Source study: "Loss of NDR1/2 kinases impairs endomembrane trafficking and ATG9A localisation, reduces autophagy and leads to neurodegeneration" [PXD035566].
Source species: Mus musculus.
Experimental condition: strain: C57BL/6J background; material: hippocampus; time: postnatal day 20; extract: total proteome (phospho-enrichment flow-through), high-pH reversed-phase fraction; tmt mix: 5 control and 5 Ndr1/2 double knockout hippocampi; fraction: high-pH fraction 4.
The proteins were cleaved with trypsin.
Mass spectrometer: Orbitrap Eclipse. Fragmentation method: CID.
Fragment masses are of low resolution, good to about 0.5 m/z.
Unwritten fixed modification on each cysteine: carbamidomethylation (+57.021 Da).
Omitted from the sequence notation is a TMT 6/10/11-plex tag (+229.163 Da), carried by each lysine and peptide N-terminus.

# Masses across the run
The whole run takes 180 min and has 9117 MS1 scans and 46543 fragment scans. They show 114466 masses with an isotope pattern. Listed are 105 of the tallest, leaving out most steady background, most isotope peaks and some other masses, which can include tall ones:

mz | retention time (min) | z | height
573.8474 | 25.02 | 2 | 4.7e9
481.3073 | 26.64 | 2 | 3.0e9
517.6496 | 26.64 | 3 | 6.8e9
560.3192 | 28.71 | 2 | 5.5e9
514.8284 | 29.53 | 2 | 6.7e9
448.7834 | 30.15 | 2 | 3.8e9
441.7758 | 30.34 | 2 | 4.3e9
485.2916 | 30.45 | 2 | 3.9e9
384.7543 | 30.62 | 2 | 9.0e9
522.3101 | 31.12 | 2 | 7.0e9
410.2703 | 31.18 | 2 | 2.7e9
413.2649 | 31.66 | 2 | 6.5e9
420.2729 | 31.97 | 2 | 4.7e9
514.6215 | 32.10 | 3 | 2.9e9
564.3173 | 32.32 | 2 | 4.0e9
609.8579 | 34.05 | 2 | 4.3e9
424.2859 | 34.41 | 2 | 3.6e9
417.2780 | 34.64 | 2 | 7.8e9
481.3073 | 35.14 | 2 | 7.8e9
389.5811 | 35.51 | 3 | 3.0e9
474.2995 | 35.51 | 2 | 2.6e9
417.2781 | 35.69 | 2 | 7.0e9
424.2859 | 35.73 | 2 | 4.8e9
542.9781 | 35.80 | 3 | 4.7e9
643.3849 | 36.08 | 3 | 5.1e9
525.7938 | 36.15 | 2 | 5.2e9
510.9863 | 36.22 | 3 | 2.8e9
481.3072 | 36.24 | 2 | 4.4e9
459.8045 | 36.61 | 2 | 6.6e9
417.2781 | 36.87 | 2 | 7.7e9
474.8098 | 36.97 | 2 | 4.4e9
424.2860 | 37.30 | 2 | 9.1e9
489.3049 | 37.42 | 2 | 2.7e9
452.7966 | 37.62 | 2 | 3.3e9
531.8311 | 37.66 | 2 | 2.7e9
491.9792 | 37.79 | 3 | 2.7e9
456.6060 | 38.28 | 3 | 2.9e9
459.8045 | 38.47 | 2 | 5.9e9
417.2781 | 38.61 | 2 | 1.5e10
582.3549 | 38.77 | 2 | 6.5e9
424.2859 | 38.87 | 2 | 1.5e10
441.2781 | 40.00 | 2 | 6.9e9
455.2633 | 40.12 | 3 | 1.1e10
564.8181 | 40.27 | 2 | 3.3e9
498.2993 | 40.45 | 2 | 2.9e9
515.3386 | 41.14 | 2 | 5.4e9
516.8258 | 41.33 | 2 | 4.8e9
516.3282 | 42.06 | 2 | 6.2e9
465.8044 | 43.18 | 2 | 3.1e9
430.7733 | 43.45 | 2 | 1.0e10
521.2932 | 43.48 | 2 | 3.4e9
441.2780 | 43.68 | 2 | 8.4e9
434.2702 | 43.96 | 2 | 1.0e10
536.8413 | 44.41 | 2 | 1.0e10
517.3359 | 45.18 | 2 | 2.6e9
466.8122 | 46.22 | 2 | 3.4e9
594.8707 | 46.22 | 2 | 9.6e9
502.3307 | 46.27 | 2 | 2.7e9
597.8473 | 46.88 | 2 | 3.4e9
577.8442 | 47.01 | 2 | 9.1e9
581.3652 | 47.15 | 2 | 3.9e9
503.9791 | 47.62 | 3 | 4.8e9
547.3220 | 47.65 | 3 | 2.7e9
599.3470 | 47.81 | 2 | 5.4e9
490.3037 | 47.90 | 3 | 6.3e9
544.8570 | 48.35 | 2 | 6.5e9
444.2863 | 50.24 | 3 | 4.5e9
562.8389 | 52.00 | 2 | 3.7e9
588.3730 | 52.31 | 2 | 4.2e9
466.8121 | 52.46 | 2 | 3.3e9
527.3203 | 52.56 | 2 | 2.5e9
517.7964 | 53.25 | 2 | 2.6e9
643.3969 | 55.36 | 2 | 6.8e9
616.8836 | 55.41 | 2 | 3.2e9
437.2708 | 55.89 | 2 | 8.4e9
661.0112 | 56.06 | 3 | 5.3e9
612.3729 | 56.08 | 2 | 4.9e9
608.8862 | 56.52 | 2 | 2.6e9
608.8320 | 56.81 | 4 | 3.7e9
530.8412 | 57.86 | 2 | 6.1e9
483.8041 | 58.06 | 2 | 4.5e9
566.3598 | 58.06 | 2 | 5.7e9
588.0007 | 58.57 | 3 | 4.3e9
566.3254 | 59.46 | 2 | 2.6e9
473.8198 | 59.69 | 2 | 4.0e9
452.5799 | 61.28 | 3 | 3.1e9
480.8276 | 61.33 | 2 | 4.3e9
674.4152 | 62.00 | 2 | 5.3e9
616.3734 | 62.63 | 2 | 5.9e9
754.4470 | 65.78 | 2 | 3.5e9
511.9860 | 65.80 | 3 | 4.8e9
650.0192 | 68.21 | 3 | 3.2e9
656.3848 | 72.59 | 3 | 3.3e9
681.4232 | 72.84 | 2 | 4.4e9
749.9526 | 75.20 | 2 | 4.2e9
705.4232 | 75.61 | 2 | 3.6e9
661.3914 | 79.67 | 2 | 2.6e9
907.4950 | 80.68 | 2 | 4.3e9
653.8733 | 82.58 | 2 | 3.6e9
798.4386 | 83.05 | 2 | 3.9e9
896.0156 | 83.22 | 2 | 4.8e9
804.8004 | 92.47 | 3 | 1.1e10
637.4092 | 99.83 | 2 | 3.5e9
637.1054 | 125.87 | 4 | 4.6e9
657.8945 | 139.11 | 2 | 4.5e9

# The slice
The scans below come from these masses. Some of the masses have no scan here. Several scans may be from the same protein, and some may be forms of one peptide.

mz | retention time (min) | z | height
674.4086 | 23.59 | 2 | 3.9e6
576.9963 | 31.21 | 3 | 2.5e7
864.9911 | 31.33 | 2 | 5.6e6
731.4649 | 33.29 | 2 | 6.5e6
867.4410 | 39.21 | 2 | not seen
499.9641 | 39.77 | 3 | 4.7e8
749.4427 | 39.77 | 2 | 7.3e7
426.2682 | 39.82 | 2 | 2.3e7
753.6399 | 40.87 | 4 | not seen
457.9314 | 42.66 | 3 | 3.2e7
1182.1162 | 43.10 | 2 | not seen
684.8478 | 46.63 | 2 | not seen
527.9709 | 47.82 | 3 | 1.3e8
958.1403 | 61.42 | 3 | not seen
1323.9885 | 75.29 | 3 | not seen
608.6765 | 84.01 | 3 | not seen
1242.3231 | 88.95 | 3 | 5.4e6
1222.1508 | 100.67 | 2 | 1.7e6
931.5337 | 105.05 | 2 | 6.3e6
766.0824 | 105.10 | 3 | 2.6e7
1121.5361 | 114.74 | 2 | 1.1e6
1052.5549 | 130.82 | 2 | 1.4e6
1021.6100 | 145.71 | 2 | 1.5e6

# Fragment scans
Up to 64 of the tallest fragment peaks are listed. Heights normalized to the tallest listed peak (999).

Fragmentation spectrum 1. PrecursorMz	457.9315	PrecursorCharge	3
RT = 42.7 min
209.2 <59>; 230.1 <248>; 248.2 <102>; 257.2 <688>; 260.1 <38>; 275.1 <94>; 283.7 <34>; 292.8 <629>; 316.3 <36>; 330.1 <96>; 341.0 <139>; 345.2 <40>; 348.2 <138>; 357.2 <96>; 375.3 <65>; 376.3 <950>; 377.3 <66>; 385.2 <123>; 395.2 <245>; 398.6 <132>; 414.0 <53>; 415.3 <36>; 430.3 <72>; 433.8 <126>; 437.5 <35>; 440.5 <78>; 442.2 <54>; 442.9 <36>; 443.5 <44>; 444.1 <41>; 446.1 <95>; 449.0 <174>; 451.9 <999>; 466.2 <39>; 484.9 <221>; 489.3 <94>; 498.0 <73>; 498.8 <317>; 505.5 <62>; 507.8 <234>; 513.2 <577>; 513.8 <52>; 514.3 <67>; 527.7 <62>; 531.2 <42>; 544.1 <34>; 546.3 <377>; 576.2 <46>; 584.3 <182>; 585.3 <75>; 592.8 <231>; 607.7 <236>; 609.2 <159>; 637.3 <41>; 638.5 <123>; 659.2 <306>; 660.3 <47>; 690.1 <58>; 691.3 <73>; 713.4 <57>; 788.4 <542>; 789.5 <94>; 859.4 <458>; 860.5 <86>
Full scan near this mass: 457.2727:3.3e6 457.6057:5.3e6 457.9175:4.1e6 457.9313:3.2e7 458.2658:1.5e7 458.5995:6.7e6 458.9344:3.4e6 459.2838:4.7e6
Candidate sequences: {"MQGLEAHK": "secure"}
Assignments: {"257.2": "y2++", "292.8": "y3++", "330.1": "b4++", "348.2": "y4-H2O++", "357.2": "y4++", "376.3": "y1+", "377.3": "y1+ isotope", "395.2": "b5++", "430.3": "b6++", "442.2": "y6++", "451.9": "precursor-H2O+++", "489.3": "b2+", "498.8": "b7++", "513.2": "y2+", "546.3": "b3+", "584.3": "y3+", "585.3": "y3+ isotope", "659.2": "b4+", "660.3": "b4+ isotope", "713.4": "y4+", "788.4": "b5+", "789.5": "b5+ isotope", "859.4": "b6+", "860.5": "b6+ isotope"}

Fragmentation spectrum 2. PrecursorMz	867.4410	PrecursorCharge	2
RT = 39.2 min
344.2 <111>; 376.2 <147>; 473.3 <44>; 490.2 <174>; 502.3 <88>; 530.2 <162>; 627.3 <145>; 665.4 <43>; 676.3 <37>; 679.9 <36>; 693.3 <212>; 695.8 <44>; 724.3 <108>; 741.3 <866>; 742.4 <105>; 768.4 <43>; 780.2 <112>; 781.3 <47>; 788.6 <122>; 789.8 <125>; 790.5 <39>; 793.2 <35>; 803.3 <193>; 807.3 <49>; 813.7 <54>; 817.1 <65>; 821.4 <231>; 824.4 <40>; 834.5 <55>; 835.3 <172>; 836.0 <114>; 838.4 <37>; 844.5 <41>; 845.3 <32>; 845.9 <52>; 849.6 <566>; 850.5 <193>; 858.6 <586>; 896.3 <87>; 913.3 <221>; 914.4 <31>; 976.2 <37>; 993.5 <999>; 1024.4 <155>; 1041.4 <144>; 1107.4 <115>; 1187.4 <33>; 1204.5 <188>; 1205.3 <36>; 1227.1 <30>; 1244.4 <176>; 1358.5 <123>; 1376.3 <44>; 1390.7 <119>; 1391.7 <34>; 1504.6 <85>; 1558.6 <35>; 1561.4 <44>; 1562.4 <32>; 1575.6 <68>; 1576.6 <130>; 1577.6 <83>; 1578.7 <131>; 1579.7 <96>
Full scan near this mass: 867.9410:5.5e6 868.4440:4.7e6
Candidate sequences: {"NWYQGDNHNK": "secure"}
Assignments: {"344.2": "b1+", "376.2": "y1+", "473.3": "y2-NH3+", "490.2": "y2+", "502.3": "a2+", "530.2": "b2+", "627.3": "y3+", "665.4": "a3+", "676.3": "b3-NH3+", "693.3": "b3+", "695.8": "y9++", "724.3": "y4-NH3+", "741.3": "y4+", "742.4": "y4+ isotope", "793.2": "a4+", "803.3": "b4-H2O+", "821.4": "b4+", "838.4": "y5-H2O+", "858.6": "precursor-H2O++", "896.3": "y6-NH3+", "913.3": "y6+", "914.4": "y6+ isotope", "993.5": "b6+", "1024.4": "y7-NH3+", "1041.4": "y7+", "1107.4": "b7+", "1187.4": "y8-NH3+", "1204.5": "y8+", "1244.4": "b8+", "1358.5": "b9+", "1390.7": "y9+", "1391.7": "y9+ isotope"}

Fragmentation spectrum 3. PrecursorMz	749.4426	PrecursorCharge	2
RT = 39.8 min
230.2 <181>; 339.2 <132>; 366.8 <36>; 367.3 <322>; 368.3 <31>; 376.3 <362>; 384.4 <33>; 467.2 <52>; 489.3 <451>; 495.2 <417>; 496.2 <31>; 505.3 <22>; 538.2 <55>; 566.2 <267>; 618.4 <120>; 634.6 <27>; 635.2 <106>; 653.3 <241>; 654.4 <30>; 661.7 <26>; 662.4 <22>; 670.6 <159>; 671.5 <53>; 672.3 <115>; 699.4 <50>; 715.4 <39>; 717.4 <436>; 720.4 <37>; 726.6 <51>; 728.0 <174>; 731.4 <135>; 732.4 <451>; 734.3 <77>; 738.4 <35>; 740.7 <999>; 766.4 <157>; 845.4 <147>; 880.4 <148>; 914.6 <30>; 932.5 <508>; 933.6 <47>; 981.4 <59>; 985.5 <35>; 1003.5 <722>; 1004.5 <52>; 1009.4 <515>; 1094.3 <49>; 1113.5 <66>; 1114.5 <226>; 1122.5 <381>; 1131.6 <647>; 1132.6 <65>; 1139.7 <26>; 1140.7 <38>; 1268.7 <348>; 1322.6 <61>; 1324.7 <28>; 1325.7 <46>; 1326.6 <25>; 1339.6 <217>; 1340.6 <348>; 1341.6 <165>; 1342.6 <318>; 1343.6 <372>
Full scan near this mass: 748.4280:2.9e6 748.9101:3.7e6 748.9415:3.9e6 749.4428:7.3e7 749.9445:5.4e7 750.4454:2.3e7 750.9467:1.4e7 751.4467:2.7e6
Candidate sequences: {"HQASINELK": "secure"}
Assignments: {"339.2": "a1+", "366.8": "y4++", "376.3": "y1+", "467.2": "a2+", "489.3": "y2+", "495.2": "b2+", "496.2": "b2+ isotope", "538.2": "a3+", "566.2": "b3+", "618.4": "y3+", "635.2": "b4-H2O+", "653.3": "b4+", "654.4": "b4+ isotope", "715.4": "y4-NH3+", "732.4": "y4+", "738.4": "a5+", "740.7": "precursor-H2O++", "766.4": "b5+", "845.4": "y5+", "880.4": "b6+", "914.6": "y6-H2O+", "932.5": "y6+", "933.6": "y6+ isotope", "981.4": "a7+", "985.5": "y7-H2O+", "1003.5": "y7+", "1004.5": "y7+ isotope", "1009.4": "b7+", "1113.5": "y8-H2O+", "1114.5": "y8-NH3+", "1122.5": "b8+", "1131.6": "y8+", "1132.6": "y8+ isotope"}

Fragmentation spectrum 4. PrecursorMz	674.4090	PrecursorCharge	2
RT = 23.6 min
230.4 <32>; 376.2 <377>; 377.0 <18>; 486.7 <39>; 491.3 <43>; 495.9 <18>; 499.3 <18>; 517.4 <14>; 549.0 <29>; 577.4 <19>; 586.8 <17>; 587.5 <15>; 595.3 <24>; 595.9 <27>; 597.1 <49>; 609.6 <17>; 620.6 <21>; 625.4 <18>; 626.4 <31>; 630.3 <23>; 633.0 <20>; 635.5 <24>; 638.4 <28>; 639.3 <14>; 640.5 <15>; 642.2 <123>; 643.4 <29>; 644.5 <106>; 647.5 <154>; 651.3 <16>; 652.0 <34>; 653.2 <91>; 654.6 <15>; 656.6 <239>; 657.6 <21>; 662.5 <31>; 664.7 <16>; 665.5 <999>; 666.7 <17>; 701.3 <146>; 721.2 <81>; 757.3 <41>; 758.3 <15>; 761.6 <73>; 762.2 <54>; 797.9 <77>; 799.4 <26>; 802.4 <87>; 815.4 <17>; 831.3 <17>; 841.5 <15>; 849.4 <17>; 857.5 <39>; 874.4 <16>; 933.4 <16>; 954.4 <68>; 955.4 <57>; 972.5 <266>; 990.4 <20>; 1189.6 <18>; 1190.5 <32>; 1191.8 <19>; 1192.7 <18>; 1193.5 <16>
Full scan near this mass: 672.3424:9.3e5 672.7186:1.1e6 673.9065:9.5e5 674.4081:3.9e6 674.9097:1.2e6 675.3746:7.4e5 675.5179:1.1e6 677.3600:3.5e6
Candidate sequences: {"IRSDRDK": "probable"}
Assignments: {"376.2": "y1+", "377.0": "y1+ isotope", "491.3": "y2+", "630.3": "y3-NH3+", "647.5": "y3+", "665.5": "precursor-H2O++", "701.3": "b4+", "857.5": "b5+", "954.4": "b6-H2O+", "972.5": "b6+"}

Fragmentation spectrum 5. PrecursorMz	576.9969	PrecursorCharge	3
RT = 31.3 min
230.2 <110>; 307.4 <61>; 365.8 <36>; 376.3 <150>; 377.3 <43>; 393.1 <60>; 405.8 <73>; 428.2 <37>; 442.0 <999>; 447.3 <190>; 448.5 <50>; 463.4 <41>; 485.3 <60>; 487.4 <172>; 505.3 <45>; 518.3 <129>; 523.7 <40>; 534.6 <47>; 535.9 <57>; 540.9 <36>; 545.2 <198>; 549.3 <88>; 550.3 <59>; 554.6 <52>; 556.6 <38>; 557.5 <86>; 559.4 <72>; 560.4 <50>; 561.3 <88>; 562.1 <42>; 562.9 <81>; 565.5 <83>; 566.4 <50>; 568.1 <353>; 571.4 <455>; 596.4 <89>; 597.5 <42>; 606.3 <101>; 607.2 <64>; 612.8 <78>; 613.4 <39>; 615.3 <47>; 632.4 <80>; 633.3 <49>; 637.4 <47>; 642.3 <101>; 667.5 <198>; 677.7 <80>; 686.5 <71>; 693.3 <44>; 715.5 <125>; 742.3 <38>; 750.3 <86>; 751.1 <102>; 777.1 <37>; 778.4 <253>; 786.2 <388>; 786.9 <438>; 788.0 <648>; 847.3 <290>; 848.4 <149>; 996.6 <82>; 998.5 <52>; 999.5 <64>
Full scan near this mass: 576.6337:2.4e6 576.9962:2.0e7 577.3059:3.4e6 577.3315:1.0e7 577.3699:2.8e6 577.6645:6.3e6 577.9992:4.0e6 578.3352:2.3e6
Candidate sequences: {"NLRPGDSQNAAK": "secure"}
Assignments: {"376.3": "y1+", "377.3": "y1+ isotope", "442.0": "b6++", "447.3": "y2+", "448.5": "y2+ isotope", "485.3": "b7++", "518.3": "y3+", "549.3": "b8++", "571.4": "precursor-H2O+++", "596.4": "b3-NH3+", "597.5": "b3-NH3+ isotope", "606.3": "b9++", "613.4": "b3+", "615.3": "y4-NH3+", "632.4": "y4+", "642.3": "b10++", "677.7": "b11++", "750.3": "b5-NH3+", "847.3": "y6+", "848.4": "y6+ isotope"}

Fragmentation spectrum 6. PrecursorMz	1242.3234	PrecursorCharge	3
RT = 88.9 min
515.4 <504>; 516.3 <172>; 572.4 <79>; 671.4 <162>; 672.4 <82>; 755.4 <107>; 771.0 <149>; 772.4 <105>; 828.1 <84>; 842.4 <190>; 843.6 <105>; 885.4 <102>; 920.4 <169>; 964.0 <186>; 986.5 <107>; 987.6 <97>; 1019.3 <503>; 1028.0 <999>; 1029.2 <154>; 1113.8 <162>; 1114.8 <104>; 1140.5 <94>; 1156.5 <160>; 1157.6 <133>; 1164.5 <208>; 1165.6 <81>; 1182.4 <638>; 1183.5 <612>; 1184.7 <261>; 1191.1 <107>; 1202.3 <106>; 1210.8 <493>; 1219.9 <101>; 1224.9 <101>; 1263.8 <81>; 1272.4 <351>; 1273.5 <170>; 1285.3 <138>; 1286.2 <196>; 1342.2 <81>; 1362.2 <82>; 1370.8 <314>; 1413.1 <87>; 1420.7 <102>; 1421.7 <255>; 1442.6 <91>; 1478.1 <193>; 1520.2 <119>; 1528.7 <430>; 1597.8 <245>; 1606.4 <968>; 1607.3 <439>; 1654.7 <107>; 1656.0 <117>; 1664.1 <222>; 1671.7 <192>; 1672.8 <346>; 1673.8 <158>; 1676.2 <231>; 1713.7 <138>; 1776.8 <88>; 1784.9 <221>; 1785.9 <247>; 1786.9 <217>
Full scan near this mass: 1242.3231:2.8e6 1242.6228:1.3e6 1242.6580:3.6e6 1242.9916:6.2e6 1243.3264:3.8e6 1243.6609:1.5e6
Candidate sequences: {"AVDGVTLTGINQTGDQSGQNKPGSVSSYEK": "secure"}
Assignments: {"515.4": "b3+", "516.3": "b3+ isotope", "572.4": "b4+", "671.4": "b5+", "672.4": "b5+ isotope", "755.4": "y4+", "772.4": "b6+", "842.4": "y5+", "843.6": "y5+ isotope", "885.4": "b7+", "986.5": "b8+", "1028.0": "y15++", "1113.8": "y17++", "1156.5": "b10+", "1157.6": "b10+ isotope", "1164.5": "y9-H2O+ or y18++", "1182.4": "y9+", "1272.4": "b21++", "1285.3": "y20++", "1420.7": "y23++", "1442.6": "b25++", "1520.2": "b27-H2O++", "1671.7": "b15+"}

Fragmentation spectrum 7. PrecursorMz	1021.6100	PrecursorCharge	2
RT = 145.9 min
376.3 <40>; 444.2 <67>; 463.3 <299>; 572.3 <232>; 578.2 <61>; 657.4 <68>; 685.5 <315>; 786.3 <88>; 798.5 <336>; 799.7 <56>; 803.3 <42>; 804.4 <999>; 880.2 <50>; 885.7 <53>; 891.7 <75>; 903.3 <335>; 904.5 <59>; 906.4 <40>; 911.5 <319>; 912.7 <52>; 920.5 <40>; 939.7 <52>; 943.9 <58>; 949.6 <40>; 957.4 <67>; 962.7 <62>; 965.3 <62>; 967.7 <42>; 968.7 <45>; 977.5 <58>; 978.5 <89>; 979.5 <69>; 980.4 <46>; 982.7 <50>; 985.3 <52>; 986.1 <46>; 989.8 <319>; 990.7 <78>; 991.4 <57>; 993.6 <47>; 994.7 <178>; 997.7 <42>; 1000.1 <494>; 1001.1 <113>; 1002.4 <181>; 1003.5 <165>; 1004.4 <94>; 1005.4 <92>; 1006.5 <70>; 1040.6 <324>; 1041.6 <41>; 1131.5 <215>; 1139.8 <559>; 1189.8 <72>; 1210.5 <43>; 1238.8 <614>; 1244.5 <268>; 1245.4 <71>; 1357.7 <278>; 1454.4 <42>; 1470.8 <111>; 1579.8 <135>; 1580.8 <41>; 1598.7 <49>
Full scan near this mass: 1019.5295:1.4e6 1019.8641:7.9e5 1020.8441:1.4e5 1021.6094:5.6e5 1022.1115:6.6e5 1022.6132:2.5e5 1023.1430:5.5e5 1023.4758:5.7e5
Candidate sequences: {"TLQIILEVVPEDSK": "secure"}
Assignments: {"376.3": "y1+", "444.2": "b2+", "463.3": "y2+", "572.3": "b3+", "578.2": "y3+", "657.4": "a4+", "685.5": "b4+", "786.3": "y5-H2O+", "798.5": "b5+", "799.7": "b5+ isotope", "804.4": "y5+", "903.3": "y6+", "904.5": "y6+ isotope", "911.5": "b6+", "912.7": "b6+ isotope", "1002.4": "y7+", "1040.6": "b7+", "1041.6": "b7+ isotope", "1131.5": "y8+", "1139.8": "b8+", "1238.8": "b9+", "1244.5": "y9+", "1245.4": "y9+ isotope", "1357.7": "y10+", "1470.8": "y11+", "1579.8": "b12+"}

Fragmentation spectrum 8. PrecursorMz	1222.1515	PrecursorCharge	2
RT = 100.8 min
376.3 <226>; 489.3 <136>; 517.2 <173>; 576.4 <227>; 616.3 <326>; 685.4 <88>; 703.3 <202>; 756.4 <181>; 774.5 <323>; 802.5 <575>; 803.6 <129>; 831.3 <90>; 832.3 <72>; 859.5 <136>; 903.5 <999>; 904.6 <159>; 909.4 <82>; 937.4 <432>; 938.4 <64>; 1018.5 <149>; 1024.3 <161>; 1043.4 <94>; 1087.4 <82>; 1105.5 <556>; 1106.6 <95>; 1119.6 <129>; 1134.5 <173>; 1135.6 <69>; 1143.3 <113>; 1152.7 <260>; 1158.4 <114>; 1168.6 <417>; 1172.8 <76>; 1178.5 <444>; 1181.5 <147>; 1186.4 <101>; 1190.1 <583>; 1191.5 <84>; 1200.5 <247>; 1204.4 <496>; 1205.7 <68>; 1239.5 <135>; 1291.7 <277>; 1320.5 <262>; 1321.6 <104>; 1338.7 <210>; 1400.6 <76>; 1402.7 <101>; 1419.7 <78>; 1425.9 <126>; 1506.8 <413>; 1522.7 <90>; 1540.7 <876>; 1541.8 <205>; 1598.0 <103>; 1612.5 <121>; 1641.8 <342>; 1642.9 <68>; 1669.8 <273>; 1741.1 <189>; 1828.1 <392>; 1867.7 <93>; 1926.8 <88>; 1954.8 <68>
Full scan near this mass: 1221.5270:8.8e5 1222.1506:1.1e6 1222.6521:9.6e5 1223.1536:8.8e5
Candidate sequences: {"SSLVSAYSQSVSDTPESIK": "secure"}
Assignments: {"376.3": "y1+ or a2+", "489.3": "y2+ or a3+", "517.2": "b3+", "576.4": "y3+", "616.3": "b4+", "685.4": "b5-H2O+", "703.3": "b5+", "756.4": "b6-H2O+", "774.5": "b6+", "802.5": "y5+", "803.6": "y5+ isotope", "903.5": "y6+", "904.6": "y6+ isotope", "909.4": "a7+", "937.4": "b7+", "938.4": "b7+ isotope", "1018.5": "y7+", "1024.3": "b8+", "1087.4": "y8-H2O+", "1105.5": "y8+", "1106.6": "y8+ isotope", "1134.5": "b9-H2O+", "1152.7": "b9+", "1204.4": "y9+", "1239.5": "b10+", "1291.7": "y10+", "1338.7": "b11+", "1402.7": "y11-NH3+", "1419.7": "y11+", "1425.9": "b12+", "1506.8": "y12+", "1522.7": "b13-H2O+", "1540.7": "b13+", "1541.8": "b13+ isotope", "1641.8": "b14+", "1642.9": "b14+ isotope", "1669.8": "y13+", "1741.1": "y14+", "1828.1": "y15+", "1867.7": "b16+", "1926.8": "y16+", "1954.8": "b17+"}

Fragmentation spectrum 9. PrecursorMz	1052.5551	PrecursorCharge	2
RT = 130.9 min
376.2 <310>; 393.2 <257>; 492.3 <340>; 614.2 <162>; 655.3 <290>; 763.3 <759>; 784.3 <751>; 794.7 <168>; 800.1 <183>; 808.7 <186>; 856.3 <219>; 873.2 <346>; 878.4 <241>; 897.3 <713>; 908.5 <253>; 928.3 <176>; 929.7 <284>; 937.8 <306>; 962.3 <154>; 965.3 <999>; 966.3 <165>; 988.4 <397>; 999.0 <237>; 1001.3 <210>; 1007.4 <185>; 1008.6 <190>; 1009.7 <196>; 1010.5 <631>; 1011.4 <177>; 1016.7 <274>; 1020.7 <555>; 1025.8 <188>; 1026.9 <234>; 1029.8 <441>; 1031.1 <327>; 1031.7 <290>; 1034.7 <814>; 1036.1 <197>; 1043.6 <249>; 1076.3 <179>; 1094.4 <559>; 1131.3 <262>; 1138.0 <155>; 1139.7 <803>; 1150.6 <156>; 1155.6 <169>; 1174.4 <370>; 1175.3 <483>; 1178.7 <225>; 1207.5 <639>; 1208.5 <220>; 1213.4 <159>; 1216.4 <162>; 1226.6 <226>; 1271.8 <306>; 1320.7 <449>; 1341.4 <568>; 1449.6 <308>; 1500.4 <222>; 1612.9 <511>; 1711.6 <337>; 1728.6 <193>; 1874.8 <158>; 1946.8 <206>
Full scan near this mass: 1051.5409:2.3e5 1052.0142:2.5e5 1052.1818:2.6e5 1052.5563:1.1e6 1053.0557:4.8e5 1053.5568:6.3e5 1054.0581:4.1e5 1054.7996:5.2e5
Candidate sequences: {"YVYELLESDCNLK": "secure"}
Assignments: {"376.2": "y1+", "393.2": "b1+", "492.3": "b2+", "655.3": "b3+", "763.3": "y4+", "784.3": "b4+", "856.3": "y12++", "878.4": "y5+", "897.3": "b5+", "965.3": "y6+", "966.3": "y6+ isotope", "1010.5": "b6+", "1011.4": "b6+ isotope", "1043.6": "precursor-H2O++", "1094.4": "y7+", "1139.7": "b7+", "1207.5": "y8+", "1226.6": "b8+", "1320.7": "y9+", "1341.4": "b9+", "1449.6": "y10+", "1612.9": "y11+", "1711.6": "y12+", "1728.6": "b12+"}

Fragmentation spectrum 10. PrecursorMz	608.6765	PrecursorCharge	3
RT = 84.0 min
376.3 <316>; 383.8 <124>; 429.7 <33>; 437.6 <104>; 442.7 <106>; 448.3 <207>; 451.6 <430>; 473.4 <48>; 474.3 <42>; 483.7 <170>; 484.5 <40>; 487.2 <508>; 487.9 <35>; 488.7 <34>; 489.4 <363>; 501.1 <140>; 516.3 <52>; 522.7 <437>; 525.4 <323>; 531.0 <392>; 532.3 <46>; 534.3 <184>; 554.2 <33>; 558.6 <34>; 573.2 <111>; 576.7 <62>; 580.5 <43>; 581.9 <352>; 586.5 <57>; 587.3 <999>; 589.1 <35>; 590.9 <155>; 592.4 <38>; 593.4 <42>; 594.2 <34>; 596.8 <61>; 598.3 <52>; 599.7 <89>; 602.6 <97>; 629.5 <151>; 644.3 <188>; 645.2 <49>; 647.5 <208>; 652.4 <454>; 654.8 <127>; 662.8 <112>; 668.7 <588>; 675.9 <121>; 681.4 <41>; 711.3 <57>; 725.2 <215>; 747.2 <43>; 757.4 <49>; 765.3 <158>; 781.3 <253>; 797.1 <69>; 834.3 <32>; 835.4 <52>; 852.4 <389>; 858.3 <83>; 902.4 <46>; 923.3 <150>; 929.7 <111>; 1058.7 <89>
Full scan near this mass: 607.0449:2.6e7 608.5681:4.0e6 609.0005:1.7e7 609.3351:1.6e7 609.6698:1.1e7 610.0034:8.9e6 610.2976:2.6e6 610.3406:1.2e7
Candidate sequences: {"NTALHEATLLGLEGR": "secure"}
Assignments: {"383.8": "b5++", "429.7": "y8++", "448.3": "b6++", "483.7": "b7++", "516.3": "b3+", "531.0": "y5+", "534.3": "b8++", "581.9": "b9-H2O++", "590.9": "b9++", "598.3": "y11++", "602.6": "precursor-H2O+++", "644.3": "y6+", "645.2": "y6+ isotope", "647.5": "b10++", "654.8": "y12++", "675.9": "b11++", "757.4": "y7+", "797.1": "b13++", "858.3": "y8+"}

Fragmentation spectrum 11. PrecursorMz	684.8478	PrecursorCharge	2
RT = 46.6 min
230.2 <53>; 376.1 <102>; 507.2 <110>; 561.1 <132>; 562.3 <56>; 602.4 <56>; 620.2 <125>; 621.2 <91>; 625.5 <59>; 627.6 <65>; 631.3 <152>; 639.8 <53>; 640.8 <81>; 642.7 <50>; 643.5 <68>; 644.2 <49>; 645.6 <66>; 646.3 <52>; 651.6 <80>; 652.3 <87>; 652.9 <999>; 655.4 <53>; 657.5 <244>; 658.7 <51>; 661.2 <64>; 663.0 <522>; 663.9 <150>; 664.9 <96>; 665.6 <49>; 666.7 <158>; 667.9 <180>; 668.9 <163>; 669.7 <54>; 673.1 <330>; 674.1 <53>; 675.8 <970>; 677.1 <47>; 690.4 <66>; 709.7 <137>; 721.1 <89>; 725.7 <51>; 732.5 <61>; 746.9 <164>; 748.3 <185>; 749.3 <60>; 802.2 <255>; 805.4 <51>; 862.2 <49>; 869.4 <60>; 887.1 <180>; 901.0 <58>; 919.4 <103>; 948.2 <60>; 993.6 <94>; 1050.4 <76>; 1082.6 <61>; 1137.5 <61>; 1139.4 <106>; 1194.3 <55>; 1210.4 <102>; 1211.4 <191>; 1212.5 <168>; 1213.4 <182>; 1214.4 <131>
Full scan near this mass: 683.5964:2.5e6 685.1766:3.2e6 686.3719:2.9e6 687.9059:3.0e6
Candidate sequences: {"GGYLQGNMSGR": "secure"}
Assignments: {"507.2": "b3+", "602.4": "b4-H2O+", "620.2": "b4+", "675.8": "precursor-H2O++", "748.3": "b5+", "805.4": "b6+", "919.4": "b7+", "1050.4": "b8+", "1082.6": "y10+", "1137.5": "b9+", "1194.3": "b10+"}

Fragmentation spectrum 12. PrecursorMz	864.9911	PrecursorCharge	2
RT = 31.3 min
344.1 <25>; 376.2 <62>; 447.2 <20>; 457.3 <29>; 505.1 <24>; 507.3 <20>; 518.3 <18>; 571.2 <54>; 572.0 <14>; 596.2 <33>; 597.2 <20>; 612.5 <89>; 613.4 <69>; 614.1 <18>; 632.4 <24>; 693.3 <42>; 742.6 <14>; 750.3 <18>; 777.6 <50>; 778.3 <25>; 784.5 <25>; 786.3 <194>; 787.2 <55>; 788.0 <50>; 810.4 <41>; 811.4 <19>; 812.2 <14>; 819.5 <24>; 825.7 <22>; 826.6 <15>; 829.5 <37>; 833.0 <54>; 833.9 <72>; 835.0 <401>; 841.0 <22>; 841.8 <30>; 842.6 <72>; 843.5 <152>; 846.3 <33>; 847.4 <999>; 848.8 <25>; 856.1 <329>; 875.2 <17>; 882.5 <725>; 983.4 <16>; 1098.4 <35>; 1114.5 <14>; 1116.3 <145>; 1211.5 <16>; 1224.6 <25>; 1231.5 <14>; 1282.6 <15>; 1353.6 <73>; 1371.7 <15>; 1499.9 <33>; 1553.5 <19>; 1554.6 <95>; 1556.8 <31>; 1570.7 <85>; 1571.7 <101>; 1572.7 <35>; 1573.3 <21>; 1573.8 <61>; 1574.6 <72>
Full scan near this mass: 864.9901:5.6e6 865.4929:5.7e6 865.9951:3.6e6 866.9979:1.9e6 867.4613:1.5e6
Same neutral mass as scan 5, in a different charge state and at about the same time. Recurring here: scan 5's b3+, y1+, y2+, y3+, y4+ and y6+.
Candidate sequences: {"NLRPGDSQNAAK": "secure"}
Assignments: {"344.1": "b1+", "376.2": "y1+", "447.2": "y2+", "457.3": "b2+", "518.3": "y3+", "596.2": "b3-NH3+", "613.4": "b3+", "632.4": "y4+", "829.5": "y6-H2O+", "847.4": "y6+", "856.1": "precursor-H2O++", "882.5": "b6+", "1116.3": "y9+", "1282.6": "b10+", "1353.6": "b11+"}

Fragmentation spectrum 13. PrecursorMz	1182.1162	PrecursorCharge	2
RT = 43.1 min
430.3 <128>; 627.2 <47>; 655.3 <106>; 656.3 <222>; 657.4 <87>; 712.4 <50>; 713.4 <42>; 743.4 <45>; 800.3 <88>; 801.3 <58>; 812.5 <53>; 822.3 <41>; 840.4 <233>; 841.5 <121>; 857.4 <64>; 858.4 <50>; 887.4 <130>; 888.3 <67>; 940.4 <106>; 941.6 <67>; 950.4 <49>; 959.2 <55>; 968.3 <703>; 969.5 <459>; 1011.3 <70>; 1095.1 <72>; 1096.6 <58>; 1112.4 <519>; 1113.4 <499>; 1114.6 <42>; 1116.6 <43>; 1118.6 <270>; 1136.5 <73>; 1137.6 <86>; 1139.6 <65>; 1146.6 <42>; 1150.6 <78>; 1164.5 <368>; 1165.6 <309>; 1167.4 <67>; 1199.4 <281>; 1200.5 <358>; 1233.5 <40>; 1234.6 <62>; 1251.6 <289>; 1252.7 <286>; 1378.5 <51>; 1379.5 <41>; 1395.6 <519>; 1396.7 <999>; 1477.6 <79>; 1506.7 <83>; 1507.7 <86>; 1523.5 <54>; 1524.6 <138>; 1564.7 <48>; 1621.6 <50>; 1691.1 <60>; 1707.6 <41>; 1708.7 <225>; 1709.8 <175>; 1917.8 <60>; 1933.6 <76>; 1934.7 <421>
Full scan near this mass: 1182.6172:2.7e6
Candidate sequences: {"LSPQGQQPVSPQSGSPQQQR": "secure"}
Assignments: {"430.3": "b2+", "627.2": "a4+", "655.3": "b4+", "656.3": "y5+", "657.4": "y5+ isotope", "712.4": "b5+", "743.4": "y6+", "800.3": "y7+", "801.3": "y7+ isotope", "812.5": "a6+", "822.3": "b6-H2O+", "840.4": "b6+", "841.5": "b6+ isotope", "887.4": "y8+", "888.3": "y8+ isotope", "940.4": "a7+", "950.4": "b7-H2O+", "968.3": "b7+", "969.5": "b7+ isotope", "1112.4": "y10+", "1136.5": "a9+", "1146.6": "b9-H2O+", "1164.5": "b9+", "1165.6": "b9+ isotope", "1199.4": "y11+", "1233.5": "b10-H2O+", "1234.6": "b10-NH3+", "1251.6": "b10+", "1252.7": "b10+ isotope", "1378.5": "y13-NH3+", "1379.5": "y13-NH3+ isotope", "1395.6": "y13+", "1506.7": "y14-NH3+", "1507.7": "y14-NH3+ isotope", "1523.5": "y14+", "1708.7": "y16+", "1709.8": "y16+ isotope"}

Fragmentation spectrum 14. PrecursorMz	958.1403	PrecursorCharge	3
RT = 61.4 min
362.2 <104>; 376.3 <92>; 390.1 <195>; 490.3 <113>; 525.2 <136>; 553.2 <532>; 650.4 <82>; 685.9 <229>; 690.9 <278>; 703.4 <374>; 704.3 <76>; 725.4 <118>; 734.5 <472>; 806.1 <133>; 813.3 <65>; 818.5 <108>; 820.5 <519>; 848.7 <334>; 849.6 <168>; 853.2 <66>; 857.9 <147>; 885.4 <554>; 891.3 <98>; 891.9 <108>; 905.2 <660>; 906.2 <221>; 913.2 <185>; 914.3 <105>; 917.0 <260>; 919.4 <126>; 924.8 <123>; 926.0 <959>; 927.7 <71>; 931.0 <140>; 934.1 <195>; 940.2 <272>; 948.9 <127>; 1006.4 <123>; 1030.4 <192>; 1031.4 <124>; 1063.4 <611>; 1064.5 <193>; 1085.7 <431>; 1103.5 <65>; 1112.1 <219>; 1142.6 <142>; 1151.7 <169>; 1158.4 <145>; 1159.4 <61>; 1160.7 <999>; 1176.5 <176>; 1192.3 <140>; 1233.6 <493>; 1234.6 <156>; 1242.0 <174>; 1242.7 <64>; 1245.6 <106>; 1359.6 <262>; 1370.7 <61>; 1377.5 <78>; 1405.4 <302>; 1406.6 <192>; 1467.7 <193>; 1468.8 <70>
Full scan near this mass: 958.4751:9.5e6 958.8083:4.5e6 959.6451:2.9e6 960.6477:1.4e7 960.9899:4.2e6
Candidate sequences: {"CYPPPSVQSCPHGLGSTDNVNK": "secure"}
Assignments: {"362.2": "a1+", "376.3": "y1+", "390.1": "b1+", "490.3": "y2+", "525.2": "a2+", "553.2": "b2+", "650.4": "b3+", "685.9": "y11++", "703.4": "y4+", "704.3": "y4+ isotope", "725.4": "y12-H2O++", "734.5": "y12++", "818.5": "y5+", "820.5": "b12++", "848.7": "b13++", "857.9": "y14++", "905.2": "b14++", "919.4": "y6+", "934.1": "b15++", "1006.4": "y7+", "1030.4": "b7+", "1031.4": "b7+ isotope", "1063.4": "y18++ or y8+", "1085.7": "b18++", "1112.1": "y19++", "1142.6": "b19++", "1151.7": "y20-H2O++", "1158.4": "b8+", "1159.4": "b8+ isotope", "1160.7": "y20++", "1176.5": "y9+", "1192.3": "b20++", "1233.6": "y10+", "1234.6": "y10+ isotope", "1242.0": "y21++", "1245.6": "b9+", "1370.7": "y11+", "1377.5": "a10+", "1467.7": "y12+", "1468.8": "y12+ isotope"}

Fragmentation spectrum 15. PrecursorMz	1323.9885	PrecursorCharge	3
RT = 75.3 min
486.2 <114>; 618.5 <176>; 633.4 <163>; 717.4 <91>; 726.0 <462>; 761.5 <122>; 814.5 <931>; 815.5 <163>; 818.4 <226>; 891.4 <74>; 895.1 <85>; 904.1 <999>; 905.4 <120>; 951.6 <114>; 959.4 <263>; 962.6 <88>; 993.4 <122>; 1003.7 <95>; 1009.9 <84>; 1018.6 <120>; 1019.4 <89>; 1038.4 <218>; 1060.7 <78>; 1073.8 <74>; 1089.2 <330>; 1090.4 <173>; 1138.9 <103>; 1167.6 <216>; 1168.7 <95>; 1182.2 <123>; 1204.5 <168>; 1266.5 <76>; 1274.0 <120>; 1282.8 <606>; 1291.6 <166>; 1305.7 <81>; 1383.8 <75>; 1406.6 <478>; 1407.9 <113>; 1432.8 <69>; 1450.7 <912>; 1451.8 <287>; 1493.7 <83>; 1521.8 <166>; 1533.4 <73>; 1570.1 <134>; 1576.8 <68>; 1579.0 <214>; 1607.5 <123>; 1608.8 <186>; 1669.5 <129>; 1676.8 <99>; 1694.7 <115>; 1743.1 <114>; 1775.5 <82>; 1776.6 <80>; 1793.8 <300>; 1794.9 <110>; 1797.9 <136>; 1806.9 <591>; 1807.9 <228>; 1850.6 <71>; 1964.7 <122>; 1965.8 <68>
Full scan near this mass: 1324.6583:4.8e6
Candidate sequences: {"NAAFGQSGGANSDSNSVGNAQPTSAPSVESHPVLEK": "secure"}
Assignments: {"486.2": "b3+", "618.5": "y3+", "633.4": "b4+", "717.4": "y4+", "726.0": "y11++", "761.5": "y12++", "814.5": "y5+", "815.5": "y5+ isotope", "818.4": "b6+", "904.1": "y15++", "905.4": "b7+", "951.6": "y6+", "962.6": "b8+", "1003.7": "y17++ or y28+++", "1018.6": "b20++", "1038.4": "y7+", "1060.7": "y18++", "1089.2": "y19++", "1138.9": "y20++", "1167.6": "y8+", "1168.7": "y8+ isotope", "1182.2": "y21++", "1204.5": "b11+", "1266.5": "y9+", "1282.8": "y23++", "1291.6": "b12+", "1383.8": "y25++", "1406.6": "b13+", "1432.8": "y11-H2O+", "1450.7": "y11+", "1451.8": "y11+ isotope", "1493.7": "b14+", "1521.8": "y12+", "1533.4": "y29++", "1576.8": "y30++", "1579.0": "b31++", "1607.5": "b15+", "1608.8": "y13+", "1669.5": "y32++", "1676.8": "b33++ or b16-H2O+", "1694.7": "b16+", "1743.1": "y33++", "1793.8": "b17+", "1794.9": "b17+ isotope", "1797.9": "b35++", "1806.9": "y15+", "1807.9": "y15+ isotope", "1850.6": "b18+", "1964.7": "b19+", "1965.8": "b19+ isotope"}

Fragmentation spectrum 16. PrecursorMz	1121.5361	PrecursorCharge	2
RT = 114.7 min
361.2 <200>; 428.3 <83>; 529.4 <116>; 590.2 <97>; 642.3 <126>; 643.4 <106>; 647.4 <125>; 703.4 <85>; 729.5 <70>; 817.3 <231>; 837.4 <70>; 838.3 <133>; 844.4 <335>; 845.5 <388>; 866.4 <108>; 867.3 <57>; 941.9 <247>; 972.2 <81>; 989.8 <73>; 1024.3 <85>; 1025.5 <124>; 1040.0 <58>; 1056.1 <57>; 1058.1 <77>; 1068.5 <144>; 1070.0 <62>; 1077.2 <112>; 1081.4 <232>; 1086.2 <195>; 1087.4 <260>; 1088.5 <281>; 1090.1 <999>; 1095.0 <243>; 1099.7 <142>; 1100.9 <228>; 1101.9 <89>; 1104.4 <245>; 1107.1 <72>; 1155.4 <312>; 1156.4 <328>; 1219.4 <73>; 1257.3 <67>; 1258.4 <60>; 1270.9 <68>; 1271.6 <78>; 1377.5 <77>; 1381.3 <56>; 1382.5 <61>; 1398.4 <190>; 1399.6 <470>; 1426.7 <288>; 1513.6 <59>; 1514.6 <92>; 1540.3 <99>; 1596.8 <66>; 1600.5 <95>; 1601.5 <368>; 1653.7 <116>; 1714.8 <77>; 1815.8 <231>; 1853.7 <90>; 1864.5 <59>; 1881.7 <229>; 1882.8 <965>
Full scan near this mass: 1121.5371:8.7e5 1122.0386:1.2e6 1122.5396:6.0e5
Candidate sequences: {"MPAISDQDMSAYLAEQSR": "secure"}
Assignments: {"361.2": "b1+", "529.4": "b3+", "590.2": "y5+", "642.3": "b4+", "703.4": "y6+", "729.5": "b5+", "844.4": "b6+", "866.4": "y7+", "867.3": "y7+ isotope", "941.9": "y17++", "1024.3": "y9+", "1087.4": "b8+", "1155.4": "y10+", "1398.4": "y12+", "1513.6": "y13+", "1600.5": "y14+", "1881.7": "y17+"}

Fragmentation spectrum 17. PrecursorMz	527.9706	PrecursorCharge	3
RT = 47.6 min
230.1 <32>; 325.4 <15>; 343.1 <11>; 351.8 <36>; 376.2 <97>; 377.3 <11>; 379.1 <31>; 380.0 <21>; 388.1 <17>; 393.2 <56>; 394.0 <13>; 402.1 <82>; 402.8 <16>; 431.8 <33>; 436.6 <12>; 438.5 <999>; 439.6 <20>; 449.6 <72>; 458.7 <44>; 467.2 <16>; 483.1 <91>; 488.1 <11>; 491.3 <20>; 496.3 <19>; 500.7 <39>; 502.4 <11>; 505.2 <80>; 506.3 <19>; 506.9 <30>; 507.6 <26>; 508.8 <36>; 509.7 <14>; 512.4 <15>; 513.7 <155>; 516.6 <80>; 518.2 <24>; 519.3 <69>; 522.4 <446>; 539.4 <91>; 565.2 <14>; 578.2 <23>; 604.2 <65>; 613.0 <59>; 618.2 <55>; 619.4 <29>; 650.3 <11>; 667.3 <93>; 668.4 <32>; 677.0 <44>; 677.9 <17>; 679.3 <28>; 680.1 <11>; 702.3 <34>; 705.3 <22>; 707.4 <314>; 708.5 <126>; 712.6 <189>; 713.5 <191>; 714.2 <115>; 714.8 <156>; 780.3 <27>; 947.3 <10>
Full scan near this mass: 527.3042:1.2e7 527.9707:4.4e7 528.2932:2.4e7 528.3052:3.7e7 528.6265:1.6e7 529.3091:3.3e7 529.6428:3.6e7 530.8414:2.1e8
Candidate sequences: {"GGFSETRIEK": "secure"}
Assignments: {"376.2": "y1+", "377.3": "y1+ isotope", "438.5": "y5++", "483.1": "b7++", "491.3": "b3+", "505.2": "y2+", "506.3": "y2+ isotope", "539.4": "b8++", "578.2": "b4+", "707.4": "b5+", "708.5": "b5+ isotope"}

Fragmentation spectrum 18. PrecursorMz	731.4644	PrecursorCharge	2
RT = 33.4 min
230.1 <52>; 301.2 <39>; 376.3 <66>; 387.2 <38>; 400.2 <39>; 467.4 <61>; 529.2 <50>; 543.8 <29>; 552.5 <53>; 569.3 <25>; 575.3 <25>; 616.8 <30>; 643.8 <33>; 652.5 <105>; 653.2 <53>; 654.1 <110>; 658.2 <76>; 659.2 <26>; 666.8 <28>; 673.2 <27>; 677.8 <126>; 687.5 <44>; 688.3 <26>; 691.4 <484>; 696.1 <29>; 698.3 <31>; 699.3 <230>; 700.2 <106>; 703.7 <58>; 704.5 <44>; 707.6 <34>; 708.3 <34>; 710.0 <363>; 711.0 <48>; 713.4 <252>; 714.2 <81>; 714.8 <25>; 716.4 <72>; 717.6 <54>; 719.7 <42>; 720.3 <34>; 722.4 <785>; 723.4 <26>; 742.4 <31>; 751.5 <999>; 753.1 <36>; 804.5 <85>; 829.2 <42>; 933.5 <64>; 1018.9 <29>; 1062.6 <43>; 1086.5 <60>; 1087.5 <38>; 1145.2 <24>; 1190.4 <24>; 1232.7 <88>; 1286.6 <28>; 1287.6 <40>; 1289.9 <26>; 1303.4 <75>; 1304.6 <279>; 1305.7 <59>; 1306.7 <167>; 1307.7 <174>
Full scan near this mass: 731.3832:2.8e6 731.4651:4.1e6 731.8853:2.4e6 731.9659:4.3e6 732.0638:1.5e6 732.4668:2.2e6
Candidate sequences: {"AVEEAKK": "probable"}
Assignments: {"301.2": "b1+", "376.3": "y1+", "400.2": "b2+", "467.4": "y4++", "529.2": "b3+", "658.2": "b4+", "659.2": "b4+ isotope", "716.4": "y2-NH3+", "722.4": "precursor-H2O++", "804.5": "y3+", "933.5": "y4+", "1062.6": "y5+", "1086.5": "b6+", "1087.5": "b6+ isotope"}

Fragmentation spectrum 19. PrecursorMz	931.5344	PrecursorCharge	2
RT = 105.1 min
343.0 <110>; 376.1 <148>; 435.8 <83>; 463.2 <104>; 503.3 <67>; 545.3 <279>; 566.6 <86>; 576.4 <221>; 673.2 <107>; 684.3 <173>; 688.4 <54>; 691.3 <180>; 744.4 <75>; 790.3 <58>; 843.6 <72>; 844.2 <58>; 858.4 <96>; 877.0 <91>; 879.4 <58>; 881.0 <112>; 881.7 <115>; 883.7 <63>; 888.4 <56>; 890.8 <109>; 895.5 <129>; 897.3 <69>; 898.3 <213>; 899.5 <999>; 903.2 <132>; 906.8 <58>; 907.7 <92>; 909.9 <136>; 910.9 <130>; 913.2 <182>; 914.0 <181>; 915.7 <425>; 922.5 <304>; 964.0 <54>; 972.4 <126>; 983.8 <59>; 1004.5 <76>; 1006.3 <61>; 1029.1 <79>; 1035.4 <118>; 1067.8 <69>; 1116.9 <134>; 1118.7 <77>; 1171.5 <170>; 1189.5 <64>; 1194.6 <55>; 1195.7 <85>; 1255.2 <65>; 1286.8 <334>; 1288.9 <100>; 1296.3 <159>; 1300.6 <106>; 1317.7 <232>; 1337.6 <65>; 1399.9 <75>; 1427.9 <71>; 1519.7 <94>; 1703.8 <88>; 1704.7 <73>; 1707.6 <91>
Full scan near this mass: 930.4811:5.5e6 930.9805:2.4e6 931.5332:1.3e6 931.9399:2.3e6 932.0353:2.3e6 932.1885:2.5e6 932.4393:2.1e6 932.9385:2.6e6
Candidate sequences: {"LSDQANTLVDLSK": "secure"}
Assignments: {"343.0": "b1+", "376.1": "y1+", "463.2": "y2+", "545.3": "b3+", "576.4": "y3+", "673.2": "b4+", "691.3": "y4+", "744.4": "b5+", "790.3": "y5+", "858.4": "b6+", "903.2": "y6+", "922.5": "precursor-H2O++", "1004.5": "y7+", "1118.7": "y8+", "1171.5": "b9+", "1189.5": "y9+", "1286.8": "b10+", "1300.6": "y10-NH3+", "1317.7": "y10+", "1519.7": "y12+"}

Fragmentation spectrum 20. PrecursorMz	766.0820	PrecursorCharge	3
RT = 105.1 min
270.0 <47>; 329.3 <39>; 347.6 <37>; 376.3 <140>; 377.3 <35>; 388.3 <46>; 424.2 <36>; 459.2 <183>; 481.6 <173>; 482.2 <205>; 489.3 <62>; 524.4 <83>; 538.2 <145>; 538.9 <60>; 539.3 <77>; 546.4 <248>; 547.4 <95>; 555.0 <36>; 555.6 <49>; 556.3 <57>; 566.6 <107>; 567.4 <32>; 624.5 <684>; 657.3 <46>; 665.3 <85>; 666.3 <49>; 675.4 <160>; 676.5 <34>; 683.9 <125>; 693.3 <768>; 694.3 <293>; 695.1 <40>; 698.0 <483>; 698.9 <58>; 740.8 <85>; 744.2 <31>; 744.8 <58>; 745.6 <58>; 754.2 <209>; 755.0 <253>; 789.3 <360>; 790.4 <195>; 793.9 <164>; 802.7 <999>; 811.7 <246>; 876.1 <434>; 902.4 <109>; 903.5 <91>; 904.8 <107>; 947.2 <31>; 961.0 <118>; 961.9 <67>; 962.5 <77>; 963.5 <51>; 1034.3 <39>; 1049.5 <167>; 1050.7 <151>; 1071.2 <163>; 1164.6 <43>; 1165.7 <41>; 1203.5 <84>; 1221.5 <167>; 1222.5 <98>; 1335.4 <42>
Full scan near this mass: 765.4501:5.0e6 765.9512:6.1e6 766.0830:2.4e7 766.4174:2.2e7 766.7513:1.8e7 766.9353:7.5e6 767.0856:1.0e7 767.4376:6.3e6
Candidate sequences: {"SAAPHPGDIGDFINEGLK": "secure"}
Assignments: {"376.3": "y1+", "377.3": "y1+ isotope", "388.3": "b2+", "424.2": "b7++", "459.2": "b3+", "482.2": "b8++", "489.3": "y2+", "538.2": "b9++ or b4-H2O+", "546.4": "y3+", "547.4": "y3+ isotope", "556.3": "b4+", "566.6": "b10++", "624.5": "b11++", "657.3": "y4-H2O+", "675.4": "y4+", "676.5": "y4+ isotope", "693.3": "b5+", "694.3": "b5+ isotope", "698.0": "b12++", "754.2": "b13++ or y12++", "789.3": "y5+", "793.9": "y13-NH3++ or y13-H2O++", "802.7": "y13++", "811.7": "b14++", "876.1": "b15++", "902.4": "y6+", "904.8": "b16++", "961.0": "b17++", "962.5": "b8+", "963.5": "b8+ isotope", "1049.5": "y7+", "1164.6": "y8+"}

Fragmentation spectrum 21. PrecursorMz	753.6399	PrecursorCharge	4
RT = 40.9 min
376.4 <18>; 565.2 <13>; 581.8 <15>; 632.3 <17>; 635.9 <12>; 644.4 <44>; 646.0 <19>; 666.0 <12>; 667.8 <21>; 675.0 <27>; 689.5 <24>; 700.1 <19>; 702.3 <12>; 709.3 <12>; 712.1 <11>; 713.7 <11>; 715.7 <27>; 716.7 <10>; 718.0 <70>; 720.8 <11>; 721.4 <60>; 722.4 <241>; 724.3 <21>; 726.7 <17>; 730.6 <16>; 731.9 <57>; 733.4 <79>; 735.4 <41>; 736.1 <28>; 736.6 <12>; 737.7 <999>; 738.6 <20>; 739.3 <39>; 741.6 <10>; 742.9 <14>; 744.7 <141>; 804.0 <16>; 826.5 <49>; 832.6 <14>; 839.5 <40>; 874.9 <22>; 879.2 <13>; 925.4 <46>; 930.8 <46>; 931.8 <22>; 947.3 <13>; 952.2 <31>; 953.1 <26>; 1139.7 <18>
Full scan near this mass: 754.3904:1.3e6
Candidate sequences: {"M[+15.9949]KPAMETAAEENTEQSQERK": "uncertain", "MKPAM[+15.9949]ETAAEENTEQSQERK": "outside chance"}
Localization is not certain.
Assignments for the leading candidate: {"644.4": "y3-NH3+", "675.0": "y9++", "739.3": "y10++", "839.5": "y12++", "874.9": "y13++", "925.4": "y14++"}

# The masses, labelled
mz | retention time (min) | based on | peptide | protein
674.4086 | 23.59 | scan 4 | IRSDRDK | Cdh2
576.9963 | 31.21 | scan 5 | NLRPGDSQNAAK | Irgq
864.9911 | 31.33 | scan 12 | NLRPGDSQNAAK | Irgq
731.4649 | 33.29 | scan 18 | AVEEAKK | Aldh7a1
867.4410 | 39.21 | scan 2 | NWYQGDNHNK | Slc25a1
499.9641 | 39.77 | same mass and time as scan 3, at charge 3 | HQASINELK | Epb41l1
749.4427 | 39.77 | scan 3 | HQASINELK | Epb41l1
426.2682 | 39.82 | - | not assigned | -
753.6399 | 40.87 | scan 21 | M[+15.9949]KPAMETAAEENTEQSQERK (site uncertain) | Gpm6b
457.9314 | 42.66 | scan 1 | MQGLEAHK | Slc25a1
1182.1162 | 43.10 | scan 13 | LSPQGQQPVSPQSGSPQQQR | Syn3
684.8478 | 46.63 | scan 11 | GGYLQGNMSGR | Slc7a11
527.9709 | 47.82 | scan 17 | GGFSETRIEK | Epb41l1
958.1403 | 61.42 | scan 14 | CYPPPSVQSCPHGLGSTDNVNK | Plxna1
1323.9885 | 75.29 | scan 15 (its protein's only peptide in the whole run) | NAAFGQSGGANSDSNSVGNAQPTSAPSVESHPVLEK | Ythdf1 (rests on one peptide)
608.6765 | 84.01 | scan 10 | NTALHEATLLGLEGR | Dzank1
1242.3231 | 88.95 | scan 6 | AVDGVTLTGINQTGDQSGQNKPGSVSSYEK | a variant or close relative of Pacsin2
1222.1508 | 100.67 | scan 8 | SSLVSAYSQSVSDTPESIK | Dzank1
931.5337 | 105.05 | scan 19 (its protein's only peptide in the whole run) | LSDQANTLVDLSK | Kcnn3 (rests on one peptide)
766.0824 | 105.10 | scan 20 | SAAPHPGDIGDFINEGLK | Cdh2
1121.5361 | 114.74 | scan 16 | MPAISDQDMSAYLAEQSR | Plxna1
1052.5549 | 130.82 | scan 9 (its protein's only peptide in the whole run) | YVYELLESDCNLK | Arb2a (rests on one peptide)
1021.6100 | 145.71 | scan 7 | TLQIILEVVPEDSK | Slc7a11

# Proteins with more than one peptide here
- Scans 1 and 2: 2 peptides of Tricarboxylate transport protein, mitochondrial (Slc25a1, Q8JZU2). These scans cover residues 207-216 and 248-255 of its 311 residues.
- Scans 3 and 17: 2 peptides of Band 4.1-like protein 1 (Epb41l1, Q9Z2H5). These scans cover residues 507-515 and 815-824 of its 879 residues.
- Scans 4 and 20: 2 peptides of Cadherin-2 (Cdh2, P15116). These scans cover residues 183-189 and 824-841 of its 906 residues.
- Scans 7 and 11: 2 peptides of Cystine/glutamate transporter (Slc7a11, Q9WTR6). These scans cover residues 13-23 and 487-500 of its 502 residues.
- Scans 8 and 10: 2 peptides of Double zinc ribbon and ankyrin repeat-containing protein 1 (Dzank1, Q8C008). These scans cover residues 593-611 and 702-716 of its 778 residues.
- Scans 14 and 16: 2 peptides of Plexin-A1 (Plxna1, P70206). These scans cover residues 93-114 and 1821-1838 of its 1894 residues.